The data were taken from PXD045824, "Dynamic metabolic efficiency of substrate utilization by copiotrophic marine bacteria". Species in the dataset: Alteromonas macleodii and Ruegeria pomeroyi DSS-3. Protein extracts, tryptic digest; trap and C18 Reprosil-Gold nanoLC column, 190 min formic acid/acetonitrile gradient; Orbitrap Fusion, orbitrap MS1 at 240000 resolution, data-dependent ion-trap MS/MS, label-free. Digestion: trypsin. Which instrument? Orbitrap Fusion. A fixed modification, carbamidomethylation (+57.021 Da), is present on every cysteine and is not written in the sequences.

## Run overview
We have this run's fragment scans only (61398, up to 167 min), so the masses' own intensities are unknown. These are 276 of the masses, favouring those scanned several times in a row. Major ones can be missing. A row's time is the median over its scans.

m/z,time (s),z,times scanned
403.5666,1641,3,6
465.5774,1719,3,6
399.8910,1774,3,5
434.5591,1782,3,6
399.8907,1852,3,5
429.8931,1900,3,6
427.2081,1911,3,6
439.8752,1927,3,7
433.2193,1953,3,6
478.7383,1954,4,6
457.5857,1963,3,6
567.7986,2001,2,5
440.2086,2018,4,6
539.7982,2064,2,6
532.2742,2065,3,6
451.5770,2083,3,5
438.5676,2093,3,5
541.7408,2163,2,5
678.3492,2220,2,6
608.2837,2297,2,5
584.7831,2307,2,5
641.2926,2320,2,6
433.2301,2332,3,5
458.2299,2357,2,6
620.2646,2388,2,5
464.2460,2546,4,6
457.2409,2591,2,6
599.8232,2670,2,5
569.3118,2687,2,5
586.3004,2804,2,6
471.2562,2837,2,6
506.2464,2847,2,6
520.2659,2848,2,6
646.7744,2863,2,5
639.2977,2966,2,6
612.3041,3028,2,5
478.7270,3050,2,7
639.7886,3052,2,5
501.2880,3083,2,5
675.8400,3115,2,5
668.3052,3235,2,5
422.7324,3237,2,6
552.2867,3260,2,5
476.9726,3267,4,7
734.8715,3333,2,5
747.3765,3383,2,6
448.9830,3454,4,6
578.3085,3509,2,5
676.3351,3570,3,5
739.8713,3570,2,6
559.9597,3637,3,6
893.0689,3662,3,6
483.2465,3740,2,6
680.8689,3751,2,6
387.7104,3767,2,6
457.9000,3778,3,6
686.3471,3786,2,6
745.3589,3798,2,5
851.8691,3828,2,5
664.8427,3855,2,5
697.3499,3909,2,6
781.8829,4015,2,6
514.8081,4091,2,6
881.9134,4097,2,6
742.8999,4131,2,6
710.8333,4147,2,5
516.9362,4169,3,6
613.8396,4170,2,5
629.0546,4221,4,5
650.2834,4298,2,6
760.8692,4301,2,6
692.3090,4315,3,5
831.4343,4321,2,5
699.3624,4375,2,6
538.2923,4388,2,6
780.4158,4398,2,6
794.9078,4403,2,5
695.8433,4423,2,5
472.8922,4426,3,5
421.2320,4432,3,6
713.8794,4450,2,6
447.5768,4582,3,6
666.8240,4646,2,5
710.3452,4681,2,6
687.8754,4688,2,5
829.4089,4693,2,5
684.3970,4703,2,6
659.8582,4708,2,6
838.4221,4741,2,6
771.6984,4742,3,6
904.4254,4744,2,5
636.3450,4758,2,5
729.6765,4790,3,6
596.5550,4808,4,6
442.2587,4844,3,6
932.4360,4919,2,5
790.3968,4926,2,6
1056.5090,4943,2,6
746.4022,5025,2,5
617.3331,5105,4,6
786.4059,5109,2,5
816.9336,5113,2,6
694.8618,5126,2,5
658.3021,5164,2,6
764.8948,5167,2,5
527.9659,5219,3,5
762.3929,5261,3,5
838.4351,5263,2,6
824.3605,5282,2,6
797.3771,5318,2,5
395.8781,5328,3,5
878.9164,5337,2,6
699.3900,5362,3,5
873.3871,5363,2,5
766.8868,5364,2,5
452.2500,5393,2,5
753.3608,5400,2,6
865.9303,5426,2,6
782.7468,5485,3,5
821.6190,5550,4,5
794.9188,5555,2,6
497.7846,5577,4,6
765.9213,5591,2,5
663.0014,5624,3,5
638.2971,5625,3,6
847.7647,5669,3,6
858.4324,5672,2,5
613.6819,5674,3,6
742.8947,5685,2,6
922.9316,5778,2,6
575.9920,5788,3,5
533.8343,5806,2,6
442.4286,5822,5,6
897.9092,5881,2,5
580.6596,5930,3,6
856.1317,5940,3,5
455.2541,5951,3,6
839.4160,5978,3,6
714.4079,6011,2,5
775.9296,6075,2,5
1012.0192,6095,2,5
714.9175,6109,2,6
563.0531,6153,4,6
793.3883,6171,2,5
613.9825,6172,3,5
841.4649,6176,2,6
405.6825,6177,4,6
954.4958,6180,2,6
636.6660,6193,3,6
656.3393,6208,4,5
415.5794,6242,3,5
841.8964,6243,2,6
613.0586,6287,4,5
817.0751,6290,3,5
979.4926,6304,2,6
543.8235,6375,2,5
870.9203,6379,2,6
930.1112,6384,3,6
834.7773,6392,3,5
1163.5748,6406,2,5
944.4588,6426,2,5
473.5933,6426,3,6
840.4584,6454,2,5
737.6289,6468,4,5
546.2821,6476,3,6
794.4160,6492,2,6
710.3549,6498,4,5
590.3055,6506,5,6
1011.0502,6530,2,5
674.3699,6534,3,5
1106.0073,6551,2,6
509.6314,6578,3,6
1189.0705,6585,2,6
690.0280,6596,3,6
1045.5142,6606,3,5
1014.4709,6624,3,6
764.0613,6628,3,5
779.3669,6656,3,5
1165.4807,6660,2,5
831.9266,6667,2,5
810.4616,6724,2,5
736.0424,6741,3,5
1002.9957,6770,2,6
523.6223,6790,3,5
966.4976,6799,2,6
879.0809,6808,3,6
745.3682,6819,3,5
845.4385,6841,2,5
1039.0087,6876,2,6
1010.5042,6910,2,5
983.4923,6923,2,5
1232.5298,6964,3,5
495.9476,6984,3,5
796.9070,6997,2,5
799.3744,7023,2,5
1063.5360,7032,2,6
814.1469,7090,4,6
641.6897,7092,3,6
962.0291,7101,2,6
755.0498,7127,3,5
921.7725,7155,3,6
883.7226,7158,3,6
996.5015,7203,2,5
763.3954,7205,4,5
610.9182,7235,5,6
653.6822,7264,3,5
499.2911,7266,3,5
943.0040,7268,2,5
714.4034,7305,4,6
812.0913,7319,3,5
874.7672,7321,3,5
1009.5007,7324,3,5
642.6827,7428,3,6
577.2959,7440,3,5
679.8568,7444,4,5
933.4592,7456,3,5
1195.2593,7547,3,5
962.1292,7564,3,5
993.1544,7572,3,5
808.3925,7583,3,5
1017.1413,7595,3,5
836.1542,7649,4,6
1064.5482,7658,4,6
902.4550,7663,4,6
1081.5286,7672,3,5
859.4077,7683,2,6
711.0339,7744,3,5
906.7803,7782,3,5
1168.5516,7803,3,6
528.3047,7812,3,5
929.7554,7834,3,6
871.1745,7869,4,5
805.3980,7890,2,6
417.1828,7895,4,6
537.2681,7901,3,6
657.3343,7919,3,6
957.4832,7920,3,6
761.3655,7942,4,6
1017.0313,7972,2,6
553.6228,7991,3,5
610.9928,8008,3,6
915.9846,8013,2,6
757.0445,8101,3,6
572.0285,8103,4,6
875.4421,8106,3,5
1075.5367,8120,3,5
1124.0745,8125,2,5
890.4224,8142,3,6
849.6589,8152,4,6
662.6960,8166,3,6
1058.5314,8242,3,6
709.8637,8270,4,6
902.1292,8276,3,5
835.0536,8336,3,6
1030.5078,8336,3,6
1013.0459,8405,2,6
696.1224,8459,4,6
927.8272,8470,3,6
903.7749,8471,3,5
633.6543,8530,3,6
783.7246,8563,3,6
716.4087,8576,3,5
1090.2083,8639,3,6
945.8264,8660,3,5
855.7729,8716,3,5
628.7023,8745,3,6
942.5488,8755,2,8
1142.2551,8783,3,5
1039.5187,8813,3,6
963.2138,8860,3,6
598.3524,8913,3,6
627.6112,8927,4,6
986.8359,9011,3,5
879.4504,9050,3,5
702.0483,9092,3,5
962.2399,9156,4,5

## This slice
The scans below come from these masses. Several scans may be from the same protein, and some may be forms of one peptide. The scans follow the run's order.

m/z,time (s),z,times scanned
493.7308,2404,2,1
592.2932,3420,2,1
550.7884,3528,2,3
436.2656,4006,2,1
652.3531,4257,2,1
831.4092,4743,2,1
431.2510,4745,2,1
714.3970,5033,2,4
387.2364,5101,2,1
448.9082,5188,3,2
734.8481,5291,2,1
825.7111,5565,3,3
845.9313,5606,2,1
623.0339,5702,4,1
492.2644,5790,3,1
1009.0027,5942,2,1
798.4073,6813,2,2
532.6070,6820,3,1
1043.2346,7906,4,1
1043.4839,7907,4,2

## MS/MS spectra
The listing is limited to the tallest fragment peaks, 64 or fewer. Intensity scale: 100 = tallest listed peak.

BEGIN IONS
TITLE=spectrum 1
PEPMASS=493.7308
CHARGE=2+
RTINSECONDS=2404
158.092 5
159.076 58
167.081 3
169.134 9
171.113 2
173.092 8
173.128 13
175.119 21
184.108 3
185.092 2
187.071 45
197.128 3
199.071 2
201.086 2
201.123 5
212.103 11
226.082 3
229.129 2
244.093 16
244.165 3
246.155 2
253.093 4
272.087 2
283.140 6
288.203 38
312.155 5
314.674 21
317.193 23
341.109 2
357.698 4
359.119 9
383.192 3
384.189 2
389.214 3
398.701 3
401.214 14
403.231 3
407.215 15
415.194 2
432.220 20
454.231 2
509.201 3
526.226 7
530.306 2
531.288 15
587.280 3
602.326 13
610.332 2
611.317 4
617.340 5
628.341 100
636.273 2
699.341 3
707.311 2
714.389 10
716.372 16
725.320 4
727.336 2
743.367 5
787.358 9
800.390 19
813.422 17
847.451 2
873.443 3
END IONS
Leading candidate: DAGDPVDAAR
Confidence: 99%
From: Imidazole glycerol phosphate synthase subunit HisF (hisF, Q5LU99)
Peaks accounted for: 158.09: y1-NH3+ | 159.08: a2+ | 169.13: int. PV-CO | 175.12: y1+ | 187.07: b2+ | 197.13: int. PV | 226.08: b3-H2O+ | 229.13: y2-NH3+ | 244.09: b3+ | 246.16: y2+ | 312.16: int. DPV | 314.67: y6++ | 317.19: y3+ | 341.11: b4-H2O+ | 359.12: b4+ | 383.19: int. PVDA | 415.19: y4-NH3+ | 432.22: y4+ | 454.23: int. PVDAA | 531.29: y5+ | 610.33: y6-H2O+ | 611.32: y6-NH3+ | 628.34: y6+ | 743.37: y7+ | 800.39: y8+
Likely co-fragmented peptide: TAPNAQDIR (2+, m/z 493.26): 173.09: b2+ | 288.20: y2+ | 384.19: b4+ | 403.23: y3+ | 602.33: y5+ | 716.37: y6+ | 813.42: y7+

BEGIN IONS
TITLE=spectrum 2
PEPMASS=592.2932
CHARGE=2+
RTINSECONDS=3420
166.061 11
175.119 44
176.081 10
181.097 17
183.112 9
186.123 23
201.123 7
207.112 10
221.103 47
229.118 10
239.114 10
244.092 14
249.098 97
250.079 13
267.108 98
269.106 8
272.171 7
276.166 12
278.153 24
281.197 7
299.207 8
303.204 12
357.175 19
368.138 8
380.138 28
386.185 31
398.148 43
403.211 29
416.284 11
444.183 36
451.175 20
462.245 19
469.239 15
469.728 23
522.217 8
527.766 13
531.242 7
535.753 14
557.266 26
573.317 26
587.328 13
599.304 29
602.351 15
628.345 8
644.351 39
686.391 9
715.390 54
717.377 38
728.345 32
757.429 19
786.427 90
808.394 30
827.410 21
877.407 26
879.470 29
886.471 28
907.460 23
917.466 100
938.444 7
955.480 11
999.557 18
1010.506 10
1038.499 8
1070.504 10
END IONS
Leading candidate: EHMAAAGIPMR
Confidence: 90%
From: Imidazole glycerol phosphate synthase subunit HisF (hisF, Q5LU99)
Peaks accounted for: 175.12: y1+ | 239.11: a2+ | 249.10: b2-H2O+ | 267.11: b2+ | 269.11: int. HM | 380.14: b3-H2O+ | 386.19: y3-NH3+ | 398.15: b3+ | 403.21: y3+ | 451.18: b4-H2O+ | 527.77: y10++ | 573.32: y5+ | 644.35: y6+ | 715.39: y7+ | 786.43: y8+ | 917.47: y9+

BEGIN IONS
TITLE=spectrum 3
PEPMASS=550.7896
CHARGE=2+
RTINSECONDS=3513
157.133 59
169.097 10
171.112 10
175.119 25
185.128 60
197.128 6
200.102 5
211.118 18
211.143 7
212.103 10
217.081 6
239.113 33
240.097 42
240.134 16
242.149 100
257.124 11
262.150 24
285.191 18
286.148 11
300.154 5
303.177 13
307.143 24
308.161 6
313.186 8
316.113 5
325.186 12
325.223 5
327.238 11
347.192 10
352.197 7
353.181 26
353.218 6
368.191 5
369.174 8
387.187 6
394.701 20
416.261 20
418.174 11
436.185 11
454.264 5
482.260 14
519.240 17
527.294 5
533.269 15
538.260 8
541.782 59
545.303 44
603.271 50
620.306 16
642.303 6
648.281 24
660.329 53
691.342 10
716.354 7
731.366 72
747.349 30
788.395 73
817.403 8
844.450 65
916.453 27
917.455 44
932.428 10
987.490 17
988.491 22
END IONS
Leading candidate: IAGAPAALECK
Confidence: 98%
From: Flavin reductase like domain-containing protein (SPO3056, Q5LNZ6)
Peaks accounted for: 157.13: a2+ | 185.13: b2+ | 200.10: int. AGA | 240.13: int. APA | 242.15: b3+ | 285.19: a4+ | 307.14: y2+ | 313.19: b4+ | 353.22: int. PAAL | 394.70: y7++ | 418.17: y3-H2O+ | 436.19: y3+ | 482.26: int. PAALE | 541.78: parent-H2O++ | 620.31: y5+ | 691.34: y6+ | 788.40: y7+ | 916.45: y9+ | 987.49: y10+
Likely co-fragmented peptide: QQLADELQR (2+, m/z 550.79): 175.12: y1+ | 257.12: b2+ | 303.18: y2+ | 416.26: y3+ | 545.30: y4+ | 660.33: y5+ | 731.37: y6+ | 844.45: y7+

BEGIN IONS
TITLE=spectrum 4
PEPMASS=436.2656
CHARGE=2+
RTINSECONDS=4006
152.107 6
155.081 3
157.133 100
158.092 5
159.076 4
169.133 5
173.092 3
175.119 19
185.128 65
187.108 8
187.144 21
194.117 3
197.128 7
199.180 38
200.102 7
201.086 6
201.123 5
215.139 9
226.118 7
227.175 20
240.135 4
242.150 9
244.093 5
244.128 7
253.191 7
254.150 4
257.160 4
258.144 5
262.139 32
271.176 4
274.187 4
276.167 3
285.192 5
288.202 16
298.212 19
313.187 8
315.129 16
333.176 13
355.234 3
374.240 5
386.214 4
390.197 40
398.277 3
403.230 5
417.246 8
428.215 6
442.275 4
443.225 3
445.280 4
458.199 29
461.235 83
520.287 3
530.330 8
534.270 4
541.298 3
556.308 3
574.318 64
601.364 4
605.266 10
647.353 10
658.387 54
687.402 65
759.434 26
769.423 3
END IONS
Leading candidate: ALLLAGADK
Confidence: 99%
From: Imidazole glycerol phosphate synthase subunit HisF (hisF, Q5LU99)
Peaks accounted for: 157.13: a2+ | 185.13: b2+ | 199.18: int. LL-CO | 200.10: int. AGA | 227.18: int. LL | 242.15: int. LAG | 244.09: int. GAD | 244.13: y2-H2O+ | 262.14: y2+ | 298.21: b3+ | 313.19: int. LAGA | 315.13: int. AGAD | 333.18: y3+ | 355.23: int. LLAG | 390.20: y4+ | 443.23: y5-H2O+ | 461.24: y5+ | 556.31: y6-H2O+ | 574.32: y6+ | 687.40: y7+

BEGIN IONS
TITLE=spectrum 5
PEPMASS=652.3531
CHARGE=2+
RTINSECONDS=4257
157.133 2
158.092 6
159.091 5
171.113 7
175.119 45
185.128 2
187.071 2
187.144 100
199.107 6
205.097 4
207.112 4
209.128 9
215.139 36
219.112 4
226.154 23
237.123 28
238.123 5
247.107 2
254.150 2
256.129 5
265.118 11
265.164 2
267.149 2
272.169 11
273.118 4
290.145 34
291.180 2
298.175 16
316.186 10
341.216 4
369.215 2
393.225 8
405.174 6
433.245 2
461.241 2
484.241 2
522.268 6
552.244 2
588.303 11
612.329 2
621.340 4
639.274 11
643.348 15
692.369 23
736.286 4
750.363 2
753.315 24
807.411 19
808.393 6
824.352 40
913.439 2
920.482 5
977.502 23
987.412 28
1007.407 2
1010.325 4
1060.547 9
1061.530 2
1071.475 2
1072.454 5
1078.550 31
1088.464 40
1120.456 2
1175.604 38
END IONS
Leading candidate: KPTGIDAVEFAR
Confidence: 99%
From: Imidazole glycerol phosphate synthase subunit HisF (hisF, Q5LU99)
Peaks accounted for: 158.09: y1-NH3+ | 175.12: y1+ | 209.13: b2-NH3+ | 226.15: b2+ | 256.13: int. PTG | 369.22: int. PTGI | 393.23: y3+ | 484.24: int. PTGID | 522.27: y4+ | 588.30: y11++ | 612.33: b6+ | 621.34: y5+ | 643.35: parent-H2O++ | 692.37: y6+ | 807.41: y7+ | 920.48: y8+ | 977.50: y9+ | 1060.55: y10-H2O+ | 1061.53: y10-NH3+ | 1078.55: y10+ | 1175.60: y11+
Likely co-fragmented peptide: TLTYANSFDDR (2+, m/z 651.80): 215.14: b2+ | 290.15: y2+ | 316.19: b3+ | 405.17: y3+ | 552.24: y4+ | 639.27: y5+ | 753.32: y6+ | 824.35: y7+ | 987.41: y8+ | 1088.46: y9+

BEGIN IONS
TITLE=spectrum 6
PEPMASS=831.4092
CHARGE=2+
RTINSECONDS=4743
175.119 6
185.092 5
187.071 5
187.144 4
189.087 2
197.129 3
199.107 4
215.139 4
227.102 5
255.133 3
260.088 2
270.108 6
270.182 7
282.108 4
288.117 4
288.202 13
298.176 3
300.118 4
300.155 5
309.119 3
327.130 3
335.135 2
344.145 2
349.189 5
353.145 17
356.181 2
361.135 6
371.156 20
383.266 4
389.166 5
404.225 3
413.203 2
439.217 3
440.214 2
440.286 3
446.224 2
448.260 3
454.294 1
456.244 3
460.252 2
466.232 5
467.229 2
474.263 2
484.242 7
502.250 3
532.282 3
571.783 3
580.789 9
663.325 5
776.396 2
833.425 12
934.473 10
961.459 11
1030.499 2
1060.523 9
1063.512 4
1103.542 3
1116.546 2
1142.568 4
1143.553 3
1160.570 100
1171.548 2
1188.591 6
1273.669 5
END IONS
Leading candidate: ADTTLPETGLMQTQR
Confidence: 99%
From: Glycosyltransferase (SPO3512, Q5LMQ1)
Peaks accounted for: 175.12: y1+ | 187.07: b2+ | 187.14: int. TL-CO | 197.13: int. TL-H2O | 199.11: int. PE-CO | 215.14: int. TL | 227.10: int. PE | 270.11: b3-H2O+ | 288.12: b3+ | 371.16: b4-H2O+ | 389.17: b4+ | 404.23: y3+ | 484.24: b5-H2O+ | 502.25: b5+ | 532.28: y4+ | 571.78: y10-H2O++ | 580.79: y10++ | 663.33: y5+ | 776.40: y6+ | 833.43: y7+ | 934.47: y8+ | 1063.51: y9+ | 1142.57: y10-H2O+ | 1143.55: y10-NH3+ | 1160.57: y10+ | 1273.67: y11+
Likely co-fragmented peptide: TSGDIQVEGSVEGDIR (2+, m/z 831.40): 189.09: b2+ | 288.20: y2+ | 361.14: b4+ | 460.25: y4+ | 961.46: y9+ | 1060.52: y10+ | 1188.59: y11+

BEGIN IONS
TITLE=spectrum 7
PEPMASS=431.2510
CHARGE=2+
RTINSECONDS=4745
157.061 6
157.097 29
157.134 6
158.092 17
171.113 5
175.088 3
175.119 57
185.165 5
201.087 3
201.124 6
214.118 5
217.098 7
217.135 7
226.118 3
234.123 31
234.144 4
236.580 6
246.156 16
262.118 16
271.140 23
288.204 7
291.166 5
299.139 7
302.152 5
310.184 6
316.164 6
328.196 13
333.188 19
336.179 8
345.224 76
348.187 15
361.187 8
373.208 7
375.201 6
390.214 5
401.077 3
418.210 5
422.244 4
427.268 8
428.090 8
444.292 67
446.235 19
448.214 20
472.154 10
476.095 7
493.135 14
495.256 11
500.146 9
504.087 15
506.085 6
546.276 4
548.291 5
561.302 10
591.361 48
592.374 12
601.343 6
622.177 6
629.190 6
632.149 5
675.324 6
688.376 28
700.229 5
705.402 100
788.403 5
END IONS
Leading candidate: GVNFVGLR
Confidence: 99%
From: Imidazole glycerol phosphate synthase subunit HisF (hisF, Q5LU99)
Peaks accounted for: 157.10: b2+ | 158.09: y1-NH3+ | 171.11: int. GL | 175.12: y1+ | 214.12: int. VN | 234.12: int. NF-CO | 262.12: int. NF | 271.14: b3+ | 288.20: y2+ | 328.20: y3-NH3+ | 345.22: y3+ | 361.19: int. VNF | 390.21: a4+ | 418.21: b4+ | 422.24: parent-H2O++ | 427.27: y4-NH3+ | 444.29: y4+ | 591.36: y5+ | 688.38: y6-NH3+ | 705.40: y6+

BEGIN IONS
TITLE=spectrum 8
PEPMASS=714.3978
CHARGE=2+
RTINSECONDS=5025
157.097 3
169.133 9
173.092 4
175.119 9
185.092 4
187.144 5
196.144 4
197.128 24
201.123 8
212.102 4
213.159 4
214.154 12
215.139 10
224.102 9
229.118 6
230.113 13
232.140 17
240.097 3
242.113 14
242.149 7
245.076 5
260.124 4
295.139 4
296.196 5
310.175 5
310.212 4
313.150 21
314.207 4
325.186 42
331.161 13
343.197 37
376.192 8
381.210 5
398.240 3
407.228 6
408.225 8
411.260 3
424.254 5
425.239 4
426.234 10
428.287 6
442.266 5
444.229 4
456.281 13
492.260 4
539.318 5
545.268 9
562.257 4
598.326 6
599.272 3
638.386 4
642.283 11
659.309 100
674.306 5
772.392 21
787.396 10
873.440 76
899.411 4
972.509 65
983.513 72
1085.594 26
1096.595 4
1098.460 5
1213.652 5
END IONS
Leading candidate: LTQIVTLPGESNR
Confidence: 99%
From: Flavin reductase like domain-containing protein (SPO3056, Q5LNZ6)
Peaks accounted for: 175.12: y1+ | 187.14: a2+ | 197.13: b2-H2O+ | 201.12: int. VT | 212.10: int. TQ-H2O | 213.16: int. IV | 214.15: int. QI-CO | 215.14: b2+ | 230.11: int. TQ | 242.15: int. QI | 296.20: int. IVT-H2O | 314.21: int. IVT | 325.19: b3-H2O+ | 343.20: b3+ | 376.19: y3+ | 411.26: int. VTLP | 428.29: a4+ | 442.27: int. TQIV | 456.28: b4+ | 562.26: y5+ | 598.33: y11-H2O++ | 638.39: b6-H2O+ | 642.28: y6-NH3+ | 659.31: y6+ | 772.39: y7+ | 873.44: y8+ | 972.51: y9+ | 1085.59: y10+ | 1213.65: y11+

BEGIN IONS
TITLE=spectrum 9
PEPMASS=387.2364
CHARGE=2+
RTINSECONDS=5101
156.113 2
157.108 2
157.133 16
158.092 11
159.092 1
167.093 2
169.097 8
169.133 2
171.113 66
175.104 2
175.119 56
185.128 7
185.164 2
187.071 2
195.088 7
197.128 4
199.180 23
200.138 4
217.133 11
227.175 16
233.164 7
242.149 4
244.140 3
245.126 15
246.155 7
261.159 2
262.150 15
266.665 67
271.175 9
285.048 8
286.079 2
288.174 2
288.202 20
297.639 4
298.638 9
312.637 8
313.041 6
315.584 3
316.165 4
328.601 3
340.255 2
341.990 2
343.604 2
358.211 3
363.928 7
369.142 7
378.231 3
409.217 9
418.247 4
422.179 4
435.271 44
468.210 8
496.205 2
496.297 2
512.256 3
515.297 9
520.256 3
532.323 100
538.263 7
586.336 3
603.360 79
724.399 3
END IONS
Leading candidate: GIAPFLR
Confidence: 99%
From: Glycosyltransferase (SPO3512, Q5LMQ1)
Peaks accounted for: 157.11: y1-H2O+ | 157.13: int. IA-CO | 158.09: y1-NH3+ | 169.10: int. AP | 171.11: b2+ | 175.12: y1+ | 185.13: int. IA | 217.13: int. PF-CO | 233.16: int. FL-CO | 242.15: b3+ | 245.13: int. PF | 261.16: int. FL | 266.67: y4++ | 271.18: y2-NH3+ | 288.20: y2+ | 316.17: int. APF | 358.21: int. PFL | 378.23: parent-H2O++ | 418.25: y3-NH3+ | 435.27: y3+ | 515.30: y4-NH3+ | 532.32: y4+ | 586.34: y5-NH3+ | 603.36: y5+

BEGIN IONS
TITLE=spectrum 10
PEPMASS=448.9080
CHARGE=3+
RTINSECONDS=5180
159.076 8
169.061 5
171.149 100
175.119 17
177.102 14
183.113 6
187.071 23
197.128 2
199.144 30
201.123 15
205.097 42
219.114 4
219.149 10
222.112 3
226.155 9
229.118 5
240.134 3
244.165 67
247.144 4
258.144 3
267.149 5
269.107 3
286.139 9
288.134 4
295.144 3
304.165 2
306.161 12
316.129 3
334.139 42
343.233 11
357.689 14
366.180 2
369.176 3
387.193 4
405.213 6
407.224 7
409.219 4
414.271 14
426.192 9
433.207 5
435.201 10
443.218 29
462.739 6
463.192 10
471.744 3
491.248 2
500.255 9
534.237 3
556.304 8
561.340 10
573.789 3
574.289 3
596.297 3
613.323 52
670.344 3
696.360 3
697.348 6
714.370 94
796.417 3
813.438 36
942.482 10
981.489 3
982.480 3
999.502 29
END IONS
Leading candidate: VVFGEVTGIHMR
Confidence: 99%
From: Flavin reductase like domain-containing protein (SPO3056, Q5LNZ6)
Peaks accounted for: 159.08: int. TG | 169.06: int. GE-H2O | 171.15: a2+ | 175.12: y1+ | 177.10: int. FG-CO | 183.11: int. VT-H2O | 187.07: int. GE | 199.14: b2+ | 201.12: int. VT | 205.10: int. FG | 219.15: int. VF-CO | 222.11: y3++ | 229.12: int. EV | 240.13: int. VTG-H2O | 247.14: int. VF | 258.14: int. VTG | 269.11: int. HM | 286.14: int. GEV | 304.17: int. VFG | 306.16: y2+ | 316.13: int. FGE-H2O | 334.14: int. FGE | 357.69: y6++ | 407.22: y7++ | 409.22: int. TGIH | 426.19: y3-NH3+ | 433.21: int. VFGE | 443.22: y3+ | 462.74: y8-H2O++ | 471.74: y8++ | 491.25: y9-H2O++ | 500.26: y9++ | 556.30: y4+ | 573.79: y10++ | 574.29: y10++ 13C | 596.30: y5-NH3+ | 613.32: y5+ | 696.36: y6-H2O+ | 697.35: y6-NH3+ | 714.37: y6+ | 796.42: y7-NH3+ | 813.44: y7+ | 942.48: y8+ | 981.49: y9-H2O+ | 982.48: y9-NH3+ | 999.50: y9+

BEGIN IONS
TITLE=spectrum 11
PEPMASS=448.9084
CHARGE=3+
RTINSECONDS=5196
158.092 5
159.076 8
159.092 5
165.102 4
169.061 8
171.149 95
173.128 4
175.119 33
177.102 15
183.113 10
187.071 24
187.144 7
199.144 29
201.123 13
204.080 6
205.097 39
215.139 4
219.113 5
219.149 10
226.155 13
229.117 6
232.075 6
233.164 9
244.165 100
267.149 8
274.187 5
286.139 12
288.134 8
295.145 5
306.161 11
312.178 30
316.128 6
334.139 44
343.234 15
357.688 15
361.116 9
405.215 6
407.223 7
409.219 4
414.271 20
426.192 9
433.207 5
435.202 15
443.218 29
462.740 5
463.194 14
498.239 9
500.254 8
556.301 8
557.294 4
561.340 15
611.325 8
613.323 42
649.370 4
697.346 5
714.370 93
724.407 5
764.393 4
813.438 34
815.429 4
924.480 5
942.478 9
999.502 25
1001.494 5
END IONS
Same precursor as scan 10 and at about the same time. Recurring here: scan 10's y5+, y6+, y6++, y7+, y7++, y8+, y9+ and y9++.
Leading candidate: VVFGEVTGIHMR
Confidence: 99%
From: Flavin reductase like domain-containing protein (SPO3056, Q5LNZ6)
Peaks accounted for: 158.09: y1-NH3+ | 159.08: int. TG | 169.06: int. GE-H2O | 171.15: a2+ | 173.13: int. VT-CO | 175.12: y1+ | 177.10: int. FG-CO | 183.11: int. VT-H2O | 187.07: int. GE | 199.14: b2+ | 201.12: int. VT | 205.10: int. FG | 229.12: int. EV | 286.14: int. GEV | 306.16: y2+ | 316.13: int. FGE-H2O | 334.14: int. FGE | 357.69: y6++ | 407.22: y7++ | 409.22: int. TGIH | 426.19: y3-NH3+ | 433.21: int. VFGE | 443.22: y3+ | 462.74: y8-H2O++ | 500.25: y9++ | 556.30: y4+ | 613.32: y5+ | 697.35: y6-NH3+ | 714.37: y6+ | 813.44: y7+ | 942.48: y8+ | 999.50: y9+

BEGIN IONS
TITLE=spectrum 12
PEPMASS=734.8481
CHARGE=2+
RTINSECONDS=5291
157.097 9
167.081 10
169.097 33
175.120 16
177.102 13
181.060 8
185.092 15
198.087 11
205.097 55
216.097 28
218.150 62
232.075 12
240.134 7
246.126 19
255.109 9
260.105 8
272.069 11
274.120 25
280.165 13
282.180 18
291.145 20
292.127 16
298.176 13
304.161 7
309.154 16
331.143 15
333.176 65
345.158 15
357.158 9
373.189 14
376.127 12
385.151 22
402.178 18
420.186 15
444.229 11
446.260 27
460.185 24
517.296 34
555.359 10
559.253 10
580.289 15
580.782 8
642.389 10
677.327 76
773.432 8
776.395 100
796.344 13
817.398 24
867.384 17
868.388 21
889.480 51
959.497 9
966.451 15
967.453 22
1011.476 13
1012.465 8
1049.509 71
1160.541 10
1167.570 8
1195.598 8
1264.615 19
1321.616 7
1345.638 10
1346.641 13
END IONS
Leading candidate: FGSQCIVCAIDAK
Confidence: 99%
From: Imidazole glycerol phosphate synthase subunit HisF (hisF, Q5LU99)
Peaks accounted for: 177.10: a2+ | 198.09: int. SQ-H2O | 205.10: b2+ | 216.10: int. SQ | 218.15: y2+ | 232.08: int. CA | 260.11: int. VC | 274.12: b3-H2O+ | 292.13: b3+ | 331.14: int. VCA | 333.18: y3+ | 345.16: int. CAI | 373.19: int. CIV | 376.13: int. SQC | 402.18: b4-H2O+ | 420.19: b4+ | 444.23: int. IVCA | 446.26: y4+ | 460.19: int. CAID | 517.30: y5+ | 677.33: y6+ | 776.40: y7+ | 889.48: y8+ | 1049.51: y9+ | 1160.54: y10-NH3+ | 1321.62: y12+

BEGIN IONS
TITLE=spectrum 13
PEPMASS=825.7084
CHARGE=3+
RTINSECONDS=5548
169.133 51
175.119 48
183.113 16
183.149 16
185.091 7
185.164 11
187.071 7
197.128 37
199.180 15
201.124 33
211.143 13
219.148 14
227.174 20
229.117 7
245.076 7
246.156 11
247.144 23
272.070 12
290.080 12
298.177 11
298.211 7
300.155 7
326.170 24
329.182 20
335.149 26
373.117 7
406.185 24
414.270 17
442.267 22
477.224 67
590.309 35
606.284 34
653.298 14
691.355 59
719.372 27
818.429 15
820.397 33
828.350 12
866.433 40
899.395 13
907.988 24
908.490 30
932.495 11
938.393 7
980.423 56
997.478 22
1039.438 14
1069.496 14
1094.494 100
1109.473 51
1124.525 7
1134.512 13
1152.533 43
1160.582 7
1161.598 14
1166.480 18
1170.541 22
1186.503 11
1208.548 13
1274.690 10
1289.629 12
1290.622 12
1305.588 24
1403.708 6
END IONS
Leading candidate: EVDEFAHAGLTPVECETIACAR
Confidence: 90%
From: Flavin reductase like domain-containing protein (SPO3056, Q5LNZ6)
Peaks accounted for: 169.13: int. PV-CO | 175.12: y1+ | 197.13: int. PV | 201.12: a2+ | 229.12: b2+ | 245.08: int. DE | 246.16: y2+ | 272.07: int. EC-H2O | 290.08: int. EC | 298.18: int. TPV | 326.17: int. PVE | 406.19: y3+ | 477.22: y4+ | 590.31: y5+ | 653.30: y11++ | 691.36: y6+ | 820.40: y7+ | 828.35: b7+ | 899.40: b8+ | 938.39: b9-H2O+ | 980.42: y8+ | 1069.50: b10+ | 1109.47: y9+ | 1152.53: b11-H2O+ | 1170.54: b11+ | 1208.55: y10+ | 1305.59: y11+

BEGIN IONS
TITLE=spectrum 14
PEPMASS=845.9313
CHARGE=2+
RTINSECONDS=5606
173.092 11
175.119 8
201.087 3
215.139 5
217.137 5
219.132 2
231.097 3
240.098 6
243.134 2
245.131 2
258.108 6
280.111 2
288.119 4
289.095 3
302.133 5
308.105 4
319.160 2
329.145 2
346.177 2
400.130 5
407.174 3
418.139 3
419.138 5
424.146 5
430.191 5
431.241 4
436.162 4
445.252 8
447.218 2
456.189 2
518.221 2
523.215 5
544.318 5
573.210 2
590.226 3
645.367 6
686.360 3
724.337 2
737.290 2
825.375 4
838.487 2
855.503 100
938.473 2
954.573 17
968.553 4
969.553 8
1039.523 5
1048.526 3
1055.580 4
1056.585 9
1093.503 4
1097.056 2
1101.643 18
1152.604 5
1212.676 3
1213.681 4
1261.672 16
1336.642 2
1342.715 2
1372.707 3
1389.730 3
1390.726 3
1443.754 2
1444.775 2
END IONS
Leading candidate: TAEQCFVPLTVGGGVR
Confidence: 99%
From: Imidazole glycerol phosphate synthase subunit HisF (hisF, Q5LU99)
Peaks accounted for: 173.09: b2+ | 175.12: y1+ | 201.09: int. AE | 215.14: int. LT | 240.10: int. EQ-H2O | 258.11: int. EQ | 280.11: int. CF-CO | 289.10: int. QC | 302.13: b3+ | 308.11: int. CF | 329.15: int. AEQ | 400.13: int. EQC-H2O | 407.17: int. CFV | 418.14: int. EQC | 430.19: b4+ | 436.16: int. QCF | 445.25: y5+ | 544.32: y6+ | 590.23: b5+ | 645.37: y7+ | 686.36: y13-H2O++ | 737.29: b6+ | 855.50: y9+ | 954.57: y10+ | 1101.64: y11+ | 1261.67: y12+ | 1372.71: y13-NH3+ | 1389.73: y13+ | 1390.73: y13+ 13C

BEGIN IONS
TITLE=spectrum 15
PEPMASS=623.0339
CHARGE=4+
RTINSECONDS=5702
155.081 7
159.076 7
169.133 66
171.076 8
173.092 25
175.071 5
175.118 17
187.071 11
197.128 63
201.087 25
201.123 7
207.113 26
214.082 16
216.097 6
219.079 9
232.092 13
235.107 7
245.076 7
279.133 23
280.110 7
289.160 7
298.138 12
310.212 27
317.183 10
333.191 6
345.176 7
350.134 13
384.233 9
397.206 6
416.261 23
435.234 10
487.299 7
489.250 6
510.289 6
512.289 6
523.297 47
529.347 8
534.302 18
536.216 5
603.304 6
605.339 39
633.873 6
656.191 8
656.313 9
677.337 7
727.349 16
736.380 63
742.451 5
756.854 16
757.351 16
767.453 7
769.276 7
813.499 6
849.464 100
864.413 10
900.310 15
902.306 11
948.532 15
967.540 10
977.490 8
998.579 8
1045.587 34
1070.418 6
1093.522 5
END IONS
Leading candidate: AYDAAGADEICFLDIHATHENR
Confidence: 90%
From: Imidazole glycerol phosphate synthase subunit HisF (hisF, Q5LU99)
Peaks accounted for: 175.12: y1+ | 207.11: a2+ | 235.11: b2+ | 289.16: y2+ | 350.13: b3+ | 489.25: y8++ | 603.30: y10++ | 656.31: y5+ | 727.35: y6+ | 756.85: y12++ | 757.35: y12++ 13C | 864.41: y7+ | 977.49: y8+
Likely co-fragmented peptide: DMGGAANVLGLAR (2+, m/z 622.82): 416.26: y4+ | 529.35: y5+ | 742.45: y7+ | 813.50: y8+ | 998.58: y11+

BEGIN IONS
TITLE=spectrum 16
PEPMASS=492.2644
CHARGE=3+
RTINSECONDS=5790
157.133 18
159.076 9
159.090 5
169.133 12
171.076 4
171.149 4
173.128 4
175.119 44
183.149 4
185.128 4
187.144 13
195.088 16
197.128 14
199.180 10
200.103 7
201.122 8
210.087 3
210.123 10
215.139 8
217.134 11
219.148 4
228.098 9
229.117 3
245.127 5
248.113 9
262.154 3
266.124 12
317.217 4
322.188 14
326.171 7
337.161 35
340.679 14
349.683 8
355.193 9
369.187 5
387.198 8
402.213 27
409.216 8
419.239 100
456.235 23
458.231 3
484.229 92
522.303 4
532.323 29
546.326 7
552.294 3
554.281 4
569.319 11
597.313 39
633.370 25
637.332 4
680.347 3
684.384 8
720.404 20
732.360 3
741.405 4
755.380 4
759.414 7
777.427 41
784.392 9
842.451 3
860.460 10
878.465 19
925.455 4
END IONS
Leading candidate: HGAAFLTGSTLPFR
Confidence: 99%
From: Glycosyltransferase (SPO3512, Q5LMQ1)
Peaks accounted for: 159.08: int. TG | 175.12: y1+ | 187.14: int. LT-CO | 195.09: b2+ | 197.13: int. LT-H2O | 200.10: int. GAA | 210.12: y3++ | 215.14: int. LT | 217.13: int. PF-CO | 245.13: int. PF | 248.11: b3-H2O+ | 266.12: b3+ | 322.19: y2+ | 337.16: b4+ | 340.68: b7-H2O++ | 349.68: b7++ | 369.19: b8-H2O++ | 402.21: y3-NH3+ | 419.24: y3+ | 456.24: a5+ | 484.23: b5+ | 532.32: y4+ | 569.32: a6+ | 597.31: b6+ | 633.37: y5+ | 680.35: b7-H2O+ | 720.40: y6+ | 755.38: b8+ | 759.41: y7-H2O+ | 777.43: y7+ | 860.46: y8-H2O+ | 878.47: y8+ | 925.46: b10-H2O+

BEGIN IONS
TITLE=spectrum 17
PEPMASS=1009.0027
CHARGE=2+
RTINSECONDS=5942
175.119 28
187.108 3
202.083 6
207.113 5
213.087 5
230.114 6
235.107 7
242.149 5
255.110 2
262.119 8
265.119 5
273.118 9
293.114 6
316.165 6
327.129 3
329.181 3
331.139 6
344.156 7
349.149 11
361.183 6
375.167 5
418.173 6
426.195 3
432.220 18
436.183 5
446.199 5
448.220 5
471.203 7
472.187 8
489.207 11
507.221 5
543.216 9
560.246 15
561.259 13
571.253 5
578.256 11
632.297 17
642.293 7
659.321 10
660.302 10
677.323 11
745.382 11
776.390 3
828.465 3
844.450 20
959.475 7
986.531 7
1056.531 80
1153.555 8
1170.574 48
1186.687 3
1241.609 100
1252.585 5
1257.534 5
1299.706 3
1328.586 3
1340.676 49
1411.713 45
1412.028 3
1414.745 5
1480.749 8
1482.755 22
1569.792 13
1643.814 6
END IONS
Leading candidate: VSFNSAAVANPDVIAEAADR
Confidence: 99%
From: Imidazole glycerol phosphate synthase subunit HisF (hisF, Q5LU99)
Peaks accounted for: 175.12: y1+ | 187.11: b2+ | 202.08: int. NS | 207.11: int. SF-CO | 213.09: int. PD | 230.11: int. SAA | 235.11: int. SF | 242.15: int. AAV | 262.12: int. FN | 273.12: y2-NH3+ | 316.17: b3-H2O+ | 327.13: int. NPD | 329.18: int. SAAV | 331.14: int. SFN-H2O | 344.16: y3-NH3+ | 349.15: int. SFN | 361.18: y3+ | 426.20: int. NPDV | 432.22: y4+ | 436.18: int. SFNS | 448.22: b4+ | 561.26: y5+ | 632.30: y6+ | 659.32: b7-H2O+ | 660.30: b7-NH3+ | 677.32: b7+ | 745.38: y7+ | 776.39: b8+ | 844.45: y8+ | 959.48: y9+ | 1056.53: y10+ | 1153.56: y11-NH3+ | 1170.57: y11+ | 1241.61: y12+ | 1340.68: y13+ | 1411.71: y14+ | 1482.76: y15+ | 1569.79: y16+

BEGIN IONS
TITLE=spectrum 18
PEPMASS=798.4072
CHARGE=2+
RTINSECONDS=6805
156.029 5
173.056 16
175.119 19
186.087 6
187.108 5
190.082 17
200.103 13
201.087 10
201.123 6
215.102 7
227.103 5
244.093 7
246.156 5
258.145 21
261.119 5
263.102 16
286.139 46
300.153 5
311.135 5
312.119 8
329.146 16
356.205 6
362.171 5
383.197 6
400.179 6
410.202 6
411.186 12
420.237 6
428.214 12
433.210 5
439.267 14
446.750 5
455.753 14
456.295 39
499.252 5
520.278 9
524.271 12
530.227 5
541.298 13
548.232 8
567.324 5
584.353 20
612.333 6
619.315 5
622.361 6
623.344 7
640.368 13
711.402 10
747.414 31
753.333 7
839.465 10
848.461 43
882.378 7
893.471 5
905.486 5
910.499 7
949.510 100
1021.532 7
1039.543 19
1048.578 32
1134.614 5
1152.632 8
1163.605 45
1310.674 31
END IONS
Leading candidate: DGIFDVTTYQPLAR
Confidence: 99%
From: Flavin reductase like domain-containing protein (SPO3056, Q5LNZ6)
Peaks accounted for: 173.06: b2+ | 175.12: y1+ | 187.11: int. DV-CO | 201.12: int. VT | 215.10: int. DV | 246.16: y2+ | 258.15: a3+ | 263.10: int. FD | 286.14: b3+ | 362.17: int. FDV | 433.21: b4+ | 439.27: y4-NH3+ | 456.30: y4+ | 530.23: b5-H2O+ | 548.23: b5+ | 567.32: y5-NH3+ | 584.35: y5+ | 747.41: y6+ | 848.46: y7+ | 949.51: y8+ | 1048.58: y9+ | 1163.61: y10+ | 1310.67: y11+
Likely co-fragmented peptide: QAEVIVAQAELIAANG (2+, m/z 798.94): 190.08: y2+ | 200.10: b2+ | 261.12: y3+ | 329.15: b3+ | 428.21: b4+ | 541.30: b5+ | 640.37: b6+ | 711.40: b7+ | 839.47: b8+ | 910.50: b9+ | 1039.54: b10+ | 1152.63: b11+

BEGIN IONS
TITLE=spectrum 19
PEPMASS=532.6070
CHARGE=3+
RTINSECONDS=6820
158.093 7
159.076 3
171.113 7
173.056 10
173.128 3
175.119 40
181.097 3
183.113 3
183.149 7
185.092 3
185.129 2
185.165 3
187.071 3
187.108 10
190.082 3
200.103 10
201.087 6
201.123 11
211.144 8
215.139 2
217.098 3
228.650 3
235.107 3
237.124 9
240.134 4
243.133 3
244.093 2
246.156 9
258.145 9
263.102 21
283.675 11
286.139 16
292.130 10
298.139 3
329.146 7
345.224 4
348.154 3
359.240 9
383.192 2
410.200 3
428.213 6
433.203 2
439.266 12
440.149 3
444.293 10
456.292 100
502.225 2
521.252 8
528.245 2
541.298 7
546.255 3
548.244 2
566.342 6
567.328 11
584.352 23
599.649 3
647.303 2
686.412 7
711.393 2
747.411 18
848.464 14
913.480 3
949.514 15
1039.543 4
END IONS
The same neutral mass as scan 18, at another charge and at about the same time. Recurring here: that scan's b4+, y1+, y2+, y4+, y5+, y6+, y7+ and y8+.
Leading candidate: DGIFDVTTYQPLAR
Confidence: 99%
From: Flavin reductase like domain-containing protein (SPO3056, Q5LNZ6)
Peaks accounted for: 158.09: y1-NH3+ | 171.11: int. GI | 173.06: b2+ | 173.13: int. VT-CO | 175.12: y1+ | 183.11: int. VT-H2O | 183.15: int. PL-CO | 185.13: int. LA | 201.12: int. VT | 211.14: int. PL | 228.65: y4++ | 235.11: int. FD-CO | 246.16: y2+ | 258.15: a3+ | 263.10: int. FD | 286.14: b3+ | 292.13: int. YQ | 359.24: y3+ | 433.20: b4+ | 439.27: y4-NH3+ | 456.29: y4+ | 567.33: y5-NH3+ | 584.35: y5+ | 647.30: b6+ | 747.41: y6+ | 848.46: y7+ | 949.51: y8+

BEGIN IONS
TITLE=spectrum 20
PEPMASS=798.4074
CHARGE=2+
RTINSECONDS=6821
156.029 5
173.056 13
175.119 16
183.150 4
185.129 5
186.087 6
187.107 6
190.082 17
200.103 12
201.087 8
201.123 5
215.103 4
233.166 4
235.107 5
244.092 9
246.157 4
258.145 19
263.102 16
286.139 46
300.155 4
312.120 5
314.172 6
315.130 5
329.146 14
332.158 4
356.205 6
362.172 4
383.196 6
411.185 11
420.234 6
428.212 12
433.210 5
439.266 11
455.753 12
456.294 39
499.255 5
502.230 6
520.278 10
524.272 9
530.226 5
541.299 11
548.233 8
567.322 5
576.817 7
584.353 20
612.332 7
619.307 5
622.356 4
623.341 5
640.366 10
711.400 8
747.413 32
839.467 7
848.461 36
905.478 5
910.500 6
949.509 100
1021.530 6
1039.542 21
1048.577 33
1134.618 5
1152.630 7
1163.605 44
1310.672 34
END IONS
The same precursor as scan 18 and at about the same time. Recurring here: that scan's y4+, y5+, y6+, y7+, y8+, y9+, y10+ and y11+.
Leading candidate: DGIFDVTTYQPLAR
Confidence: 99%
From: Flavin reductase like domain-containing protein (SPO3056, Q5LNZ6)
Peaks accounted for: 173.06: b2+ | 175.12: y1+ | 185.13: int. LA | 187.11: int. DV-CO | 201.12: int. VT | 215.10: int. DV | 235.11: int. FD-CO | 246.16: y2+ | 258.15: a3+ | 263.10: int. FD | 286.14: b3+ | 362.17: int. FDV | 433.21: b4+ | 439.27: y4-NH3+ | 456.29: y4+ | 530.23: b5-H2O+ | 548.23: b5+ | 567.32: y5-NH3+ | 584.35: y5+ | 747.41: y6+ | 848.46: y7+ | 949.51: y8+ | 1048.58: y9+ | 1163.61: y10+ | 1310.67: y11+
Likely co-fragmented peptide: QAEVIVAQAELIAANG (2+, m/z 798.94): 190.08: y2+ | 200.10: b2+ | 329.15: b3+ | 332.16: y4+ | 428.21: b4+ | 541.30: b5+ | 640.37: b6+ | 711.40: b7+ | 910.50: b9+ | 1039.54: b10+ | 1152.63: b11+

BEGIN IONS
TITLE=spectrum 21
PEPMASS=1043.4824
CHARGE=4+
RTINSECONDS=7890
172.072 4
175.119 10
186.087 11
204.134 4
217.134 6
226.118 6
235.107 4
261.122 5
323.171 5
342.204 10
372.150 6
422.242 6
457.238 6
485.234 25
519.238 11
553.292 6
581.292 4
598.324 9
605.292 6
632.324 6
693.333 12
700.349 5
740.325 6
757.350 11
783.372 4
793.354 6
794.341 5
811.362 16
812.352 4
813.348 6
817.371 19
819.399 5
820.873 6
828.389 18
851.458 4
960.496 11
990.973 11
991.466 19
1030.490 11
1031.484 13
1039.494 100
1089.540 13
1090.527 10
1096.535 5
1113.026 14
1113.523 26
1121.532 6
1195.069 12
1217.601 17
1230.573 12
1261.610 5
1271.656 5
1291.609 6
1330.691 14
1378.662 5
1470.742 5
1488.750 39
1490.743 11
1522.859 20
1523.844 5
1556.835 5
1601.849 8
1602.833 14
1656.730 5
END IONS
Leading candidate: AADGTNNLAPYSFFNGAAYFPPQVMFSTTGSKPDQDNTK via the M+1 peak
Confidence: 45%
Other contenders: AADGTNNLAPYSFFN[Deamidated]GAAYFPPQVMFSTTGSKPDQDNTK (30%)
From: Flavin reductase like domain-containing protein (SPO3056, Q5LNZ6), if the peptide is right
Peaks accounted for (top candidate): 323.17: int. PPQ | 422.24: int. PPQV | 605.29: y5+ | 693.33: y19+++ | 700.35: int. PPQVMF | 740.33: b8-NH3+ | 757.35: b8+ | 811.36: b9-NH3+ | 817.37: y7+ | 828.39: b9+ | 990.97: y18++ | 991.47: y18++ 13C | 1030.49: y19-H2O++ | 1039.49: y19++ | 1113.03: y20++ | 1113.52: y20++ 13C | 1291.61: y12+ | 1378.66: y13+ | 1656.73: y15+

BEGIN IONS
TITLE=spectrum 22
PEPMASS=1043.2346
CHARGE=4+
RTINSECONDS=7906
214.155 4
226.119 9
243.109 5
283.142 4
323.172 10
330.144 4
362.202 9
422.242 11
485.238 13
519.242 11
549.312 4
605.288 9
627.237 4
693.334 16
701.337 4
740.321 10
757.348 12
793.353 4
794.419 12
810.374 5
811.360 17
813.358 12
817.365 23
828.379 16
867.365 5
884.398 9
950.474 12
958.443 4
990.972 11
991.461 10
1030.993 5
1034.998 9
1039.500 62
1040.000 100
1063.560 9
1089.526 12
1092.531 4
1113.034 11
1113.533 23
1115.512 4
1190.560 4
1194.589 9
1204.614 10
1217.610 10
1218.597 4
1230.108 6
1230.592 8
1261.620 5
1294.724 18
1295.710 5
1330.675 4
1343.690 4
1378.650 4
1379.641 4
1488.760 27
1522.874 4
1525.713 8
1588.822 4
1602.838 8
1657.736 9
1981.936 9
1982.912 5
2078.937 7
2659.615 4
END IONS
Leading candidate: AADGTNNLAPYSFFNGAAYFPPQVMFSTTGSKPDQDNTK
Confidence: 90%
From: Flavin reductase like domain-containing protein (SPO3056, Q5LNZ6)
Peaks accounted for: 243.11: int. NGA | 323.17: int. PPQ | 330.14: int. TNN | 362.20: y3+ | 422.24: int. PPQV | 605.29: y5+ | 627.24: b7-NH3+ | 693.33: y19+++ | 740.32: b8-NH3+ | 757.35: b8+ | 810.37: b9-H2O+ | 811.36: b9-NH3+ | 817.37: y7+ | 828.38: b9+ | 990.97: y18++ | 1030.99: y19-NH3++ | 1039.50: y19++ | 1040.00: y19++ 13C | 1089.53: y10+ | 1113.03: y20++ | 1113.53: y20++ 13C | 1190.56: y11+ | 1378.65: y13+ | 1525.71: y14+

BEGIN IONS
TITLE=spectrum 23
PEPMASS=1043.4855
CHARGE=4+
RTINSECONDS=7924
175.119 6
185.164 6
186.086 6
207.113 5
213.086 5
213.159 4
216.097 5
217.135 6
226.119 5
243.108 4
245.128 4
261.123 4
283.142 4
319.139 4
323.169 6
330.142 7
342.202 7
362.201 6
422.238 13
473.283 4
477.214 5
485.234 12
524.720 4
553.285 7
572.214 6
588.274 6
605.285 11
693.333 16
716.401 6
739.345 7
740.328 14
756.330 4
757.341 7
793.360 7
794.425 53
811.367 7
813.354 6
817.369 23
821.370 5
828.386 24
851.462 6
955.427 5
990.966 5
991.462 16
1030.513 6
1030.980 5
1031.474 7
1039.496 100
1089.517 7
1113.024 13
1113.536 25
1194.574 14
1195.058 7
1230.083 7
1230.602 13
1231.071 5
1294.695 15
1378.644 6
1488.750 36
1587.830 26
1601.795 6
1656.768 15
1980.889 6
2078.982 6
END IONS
Leading candidate: AADGTNNLAPYSFFNGAAYFPPQVMFSTTGSKPDQDNTK via the M+1 peak
Confidence: 65%
Other contenders: AADGTNNLAPYSFFN[Deamidated]GAAYFPPQVMFSTTGSKPDQDNTK (25%)
From: Flavin reductase like domain-containing protein (SPO3056, Q5LNZ6)
Peaks accounted for (top candidate): 213.09: int. PD | 216.10: int. TN | 217.14: int. FP-CO | 226.12: int. PQ | 243.11: int. NGA | 245.13: int. FP | 261.12: int. PY | 319.14: int. FNG | 323.17: int. PPQ | 330.14: int. TNN | 362.20: y3+ | 422.24: int. PPQV | 588.27: y5-NH3+ | 605.29: y5+ | 693.33: y19+++ | 739.35: b8-H2O+ | 740.33: b8-NH3+ | 756.33: int. PYSFFN | 757.34: b8+ | 811.37: b9-NH3+ | 817.37: y7+ | 828.39: b9+ | 990.97: y18++ | 991.46: y18++ 13C | 1030.98: y19-NH3++ | 1031.47: y19-NH3++ 13C | 1039.50: y19++ | 1089.52: y10+ | 1113.02: y20++ | 1194.57: y21++ | 1230.08: y22++ | 1378.64: y13+ | 1656.77: y15+

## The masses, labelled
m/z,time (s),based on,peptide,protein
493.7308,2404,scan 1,DAGDPVDAAR,hisF
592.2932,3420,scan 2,EHMAAAGIPMR,hisF
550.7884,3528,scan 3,IAGAPAALECK,Flavin reductase like domain-containing protein (Q5LNZ6)
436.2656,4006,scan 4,ALLLAGADK,hisF
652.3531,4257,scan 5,KPTGIDAVEFAR,hisF
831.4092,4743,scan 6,ADTTLPETGLMQTQR,Glycosyltransferase (Q5LMQ1)
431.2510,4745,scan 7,GVNFVGLR,hisF
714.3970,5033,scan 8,LTQIVTLPGESNR,Flavin reductase like domain-containing protein (Q5LNZ6)
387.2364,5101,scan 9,GIAPFLR,Glycosyltransferase (Q5LMQ1)
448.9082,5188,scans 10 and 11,VVFGEVTGIHMR,Flavin reductase like domain-containing protein (Q5LNZ6)
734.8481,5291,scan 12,FGSQCIVCAIDAK,hisF
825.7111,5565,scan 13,EVDEFAHAGLTPVECETIACAR,Flavin reductase like domain-containing protein (Q5LNZ6)
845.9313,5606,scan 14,TAEQCFVPLTVGGGVR,hisF
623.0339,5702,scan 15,AYDAAGADEICFLDIHATHENR,hisF
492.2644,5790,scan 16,HGAAFLTGSTLPFR,Glycosyltransferase (Q5LMQ1)
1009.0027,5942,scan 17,VSFNSAAVANPDVIAEAADR,hisF
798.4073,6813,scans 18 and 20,DGIFDVTTYQPLAR,Flavin reductase like domain-containing protein (Q5LNZ6)
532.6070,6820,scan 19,DGIFDVTTYQPLAR,Flavin reductase like domain-containing protein (Q5LNZ6)
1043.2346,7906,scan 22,AADGTNNLAPYSFFNGAAYFPPQVMFSTTGSKPDQDNTK,Flavin reductase like domain-containing protein (Q5LNZ6)
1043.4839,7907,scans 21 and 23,AADGTNNLAPYSFFNGAAYFPPQVMFSTTGSKPDQDNTK via the M+1 peak (uncertain),Flavin reductase like domain-containing protein (Q5LNZ6)

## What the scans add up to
- Scans 1, 2, 4, 5, 7, 12, 14, 15 and 17: 9 peptides of Imidazole glycerol phosphate synthase subunit HisF (hisF, Q5LU99). These scans cover residues 20-59, 69-84, 91-132, 148-159 and 241-251 of its 253 residues.
- Scans 3, 8, 10, 11, 13, 18, 19, 20, 22 and 23: 6 peptides of Flavin reductase like domain-containing protein (SPO3056, Q5LNZ6). These scans cover residues 32-70, 105-162 and 168-181 of its 201 residues. Scan 21 may belong here too.
- Scans 6, 9 and 16: 3 peptides of Glycosyltransferase (SPO3512, Q5LMQ1). These scans cover residues 128-156 and 236-242 of its 283 residues.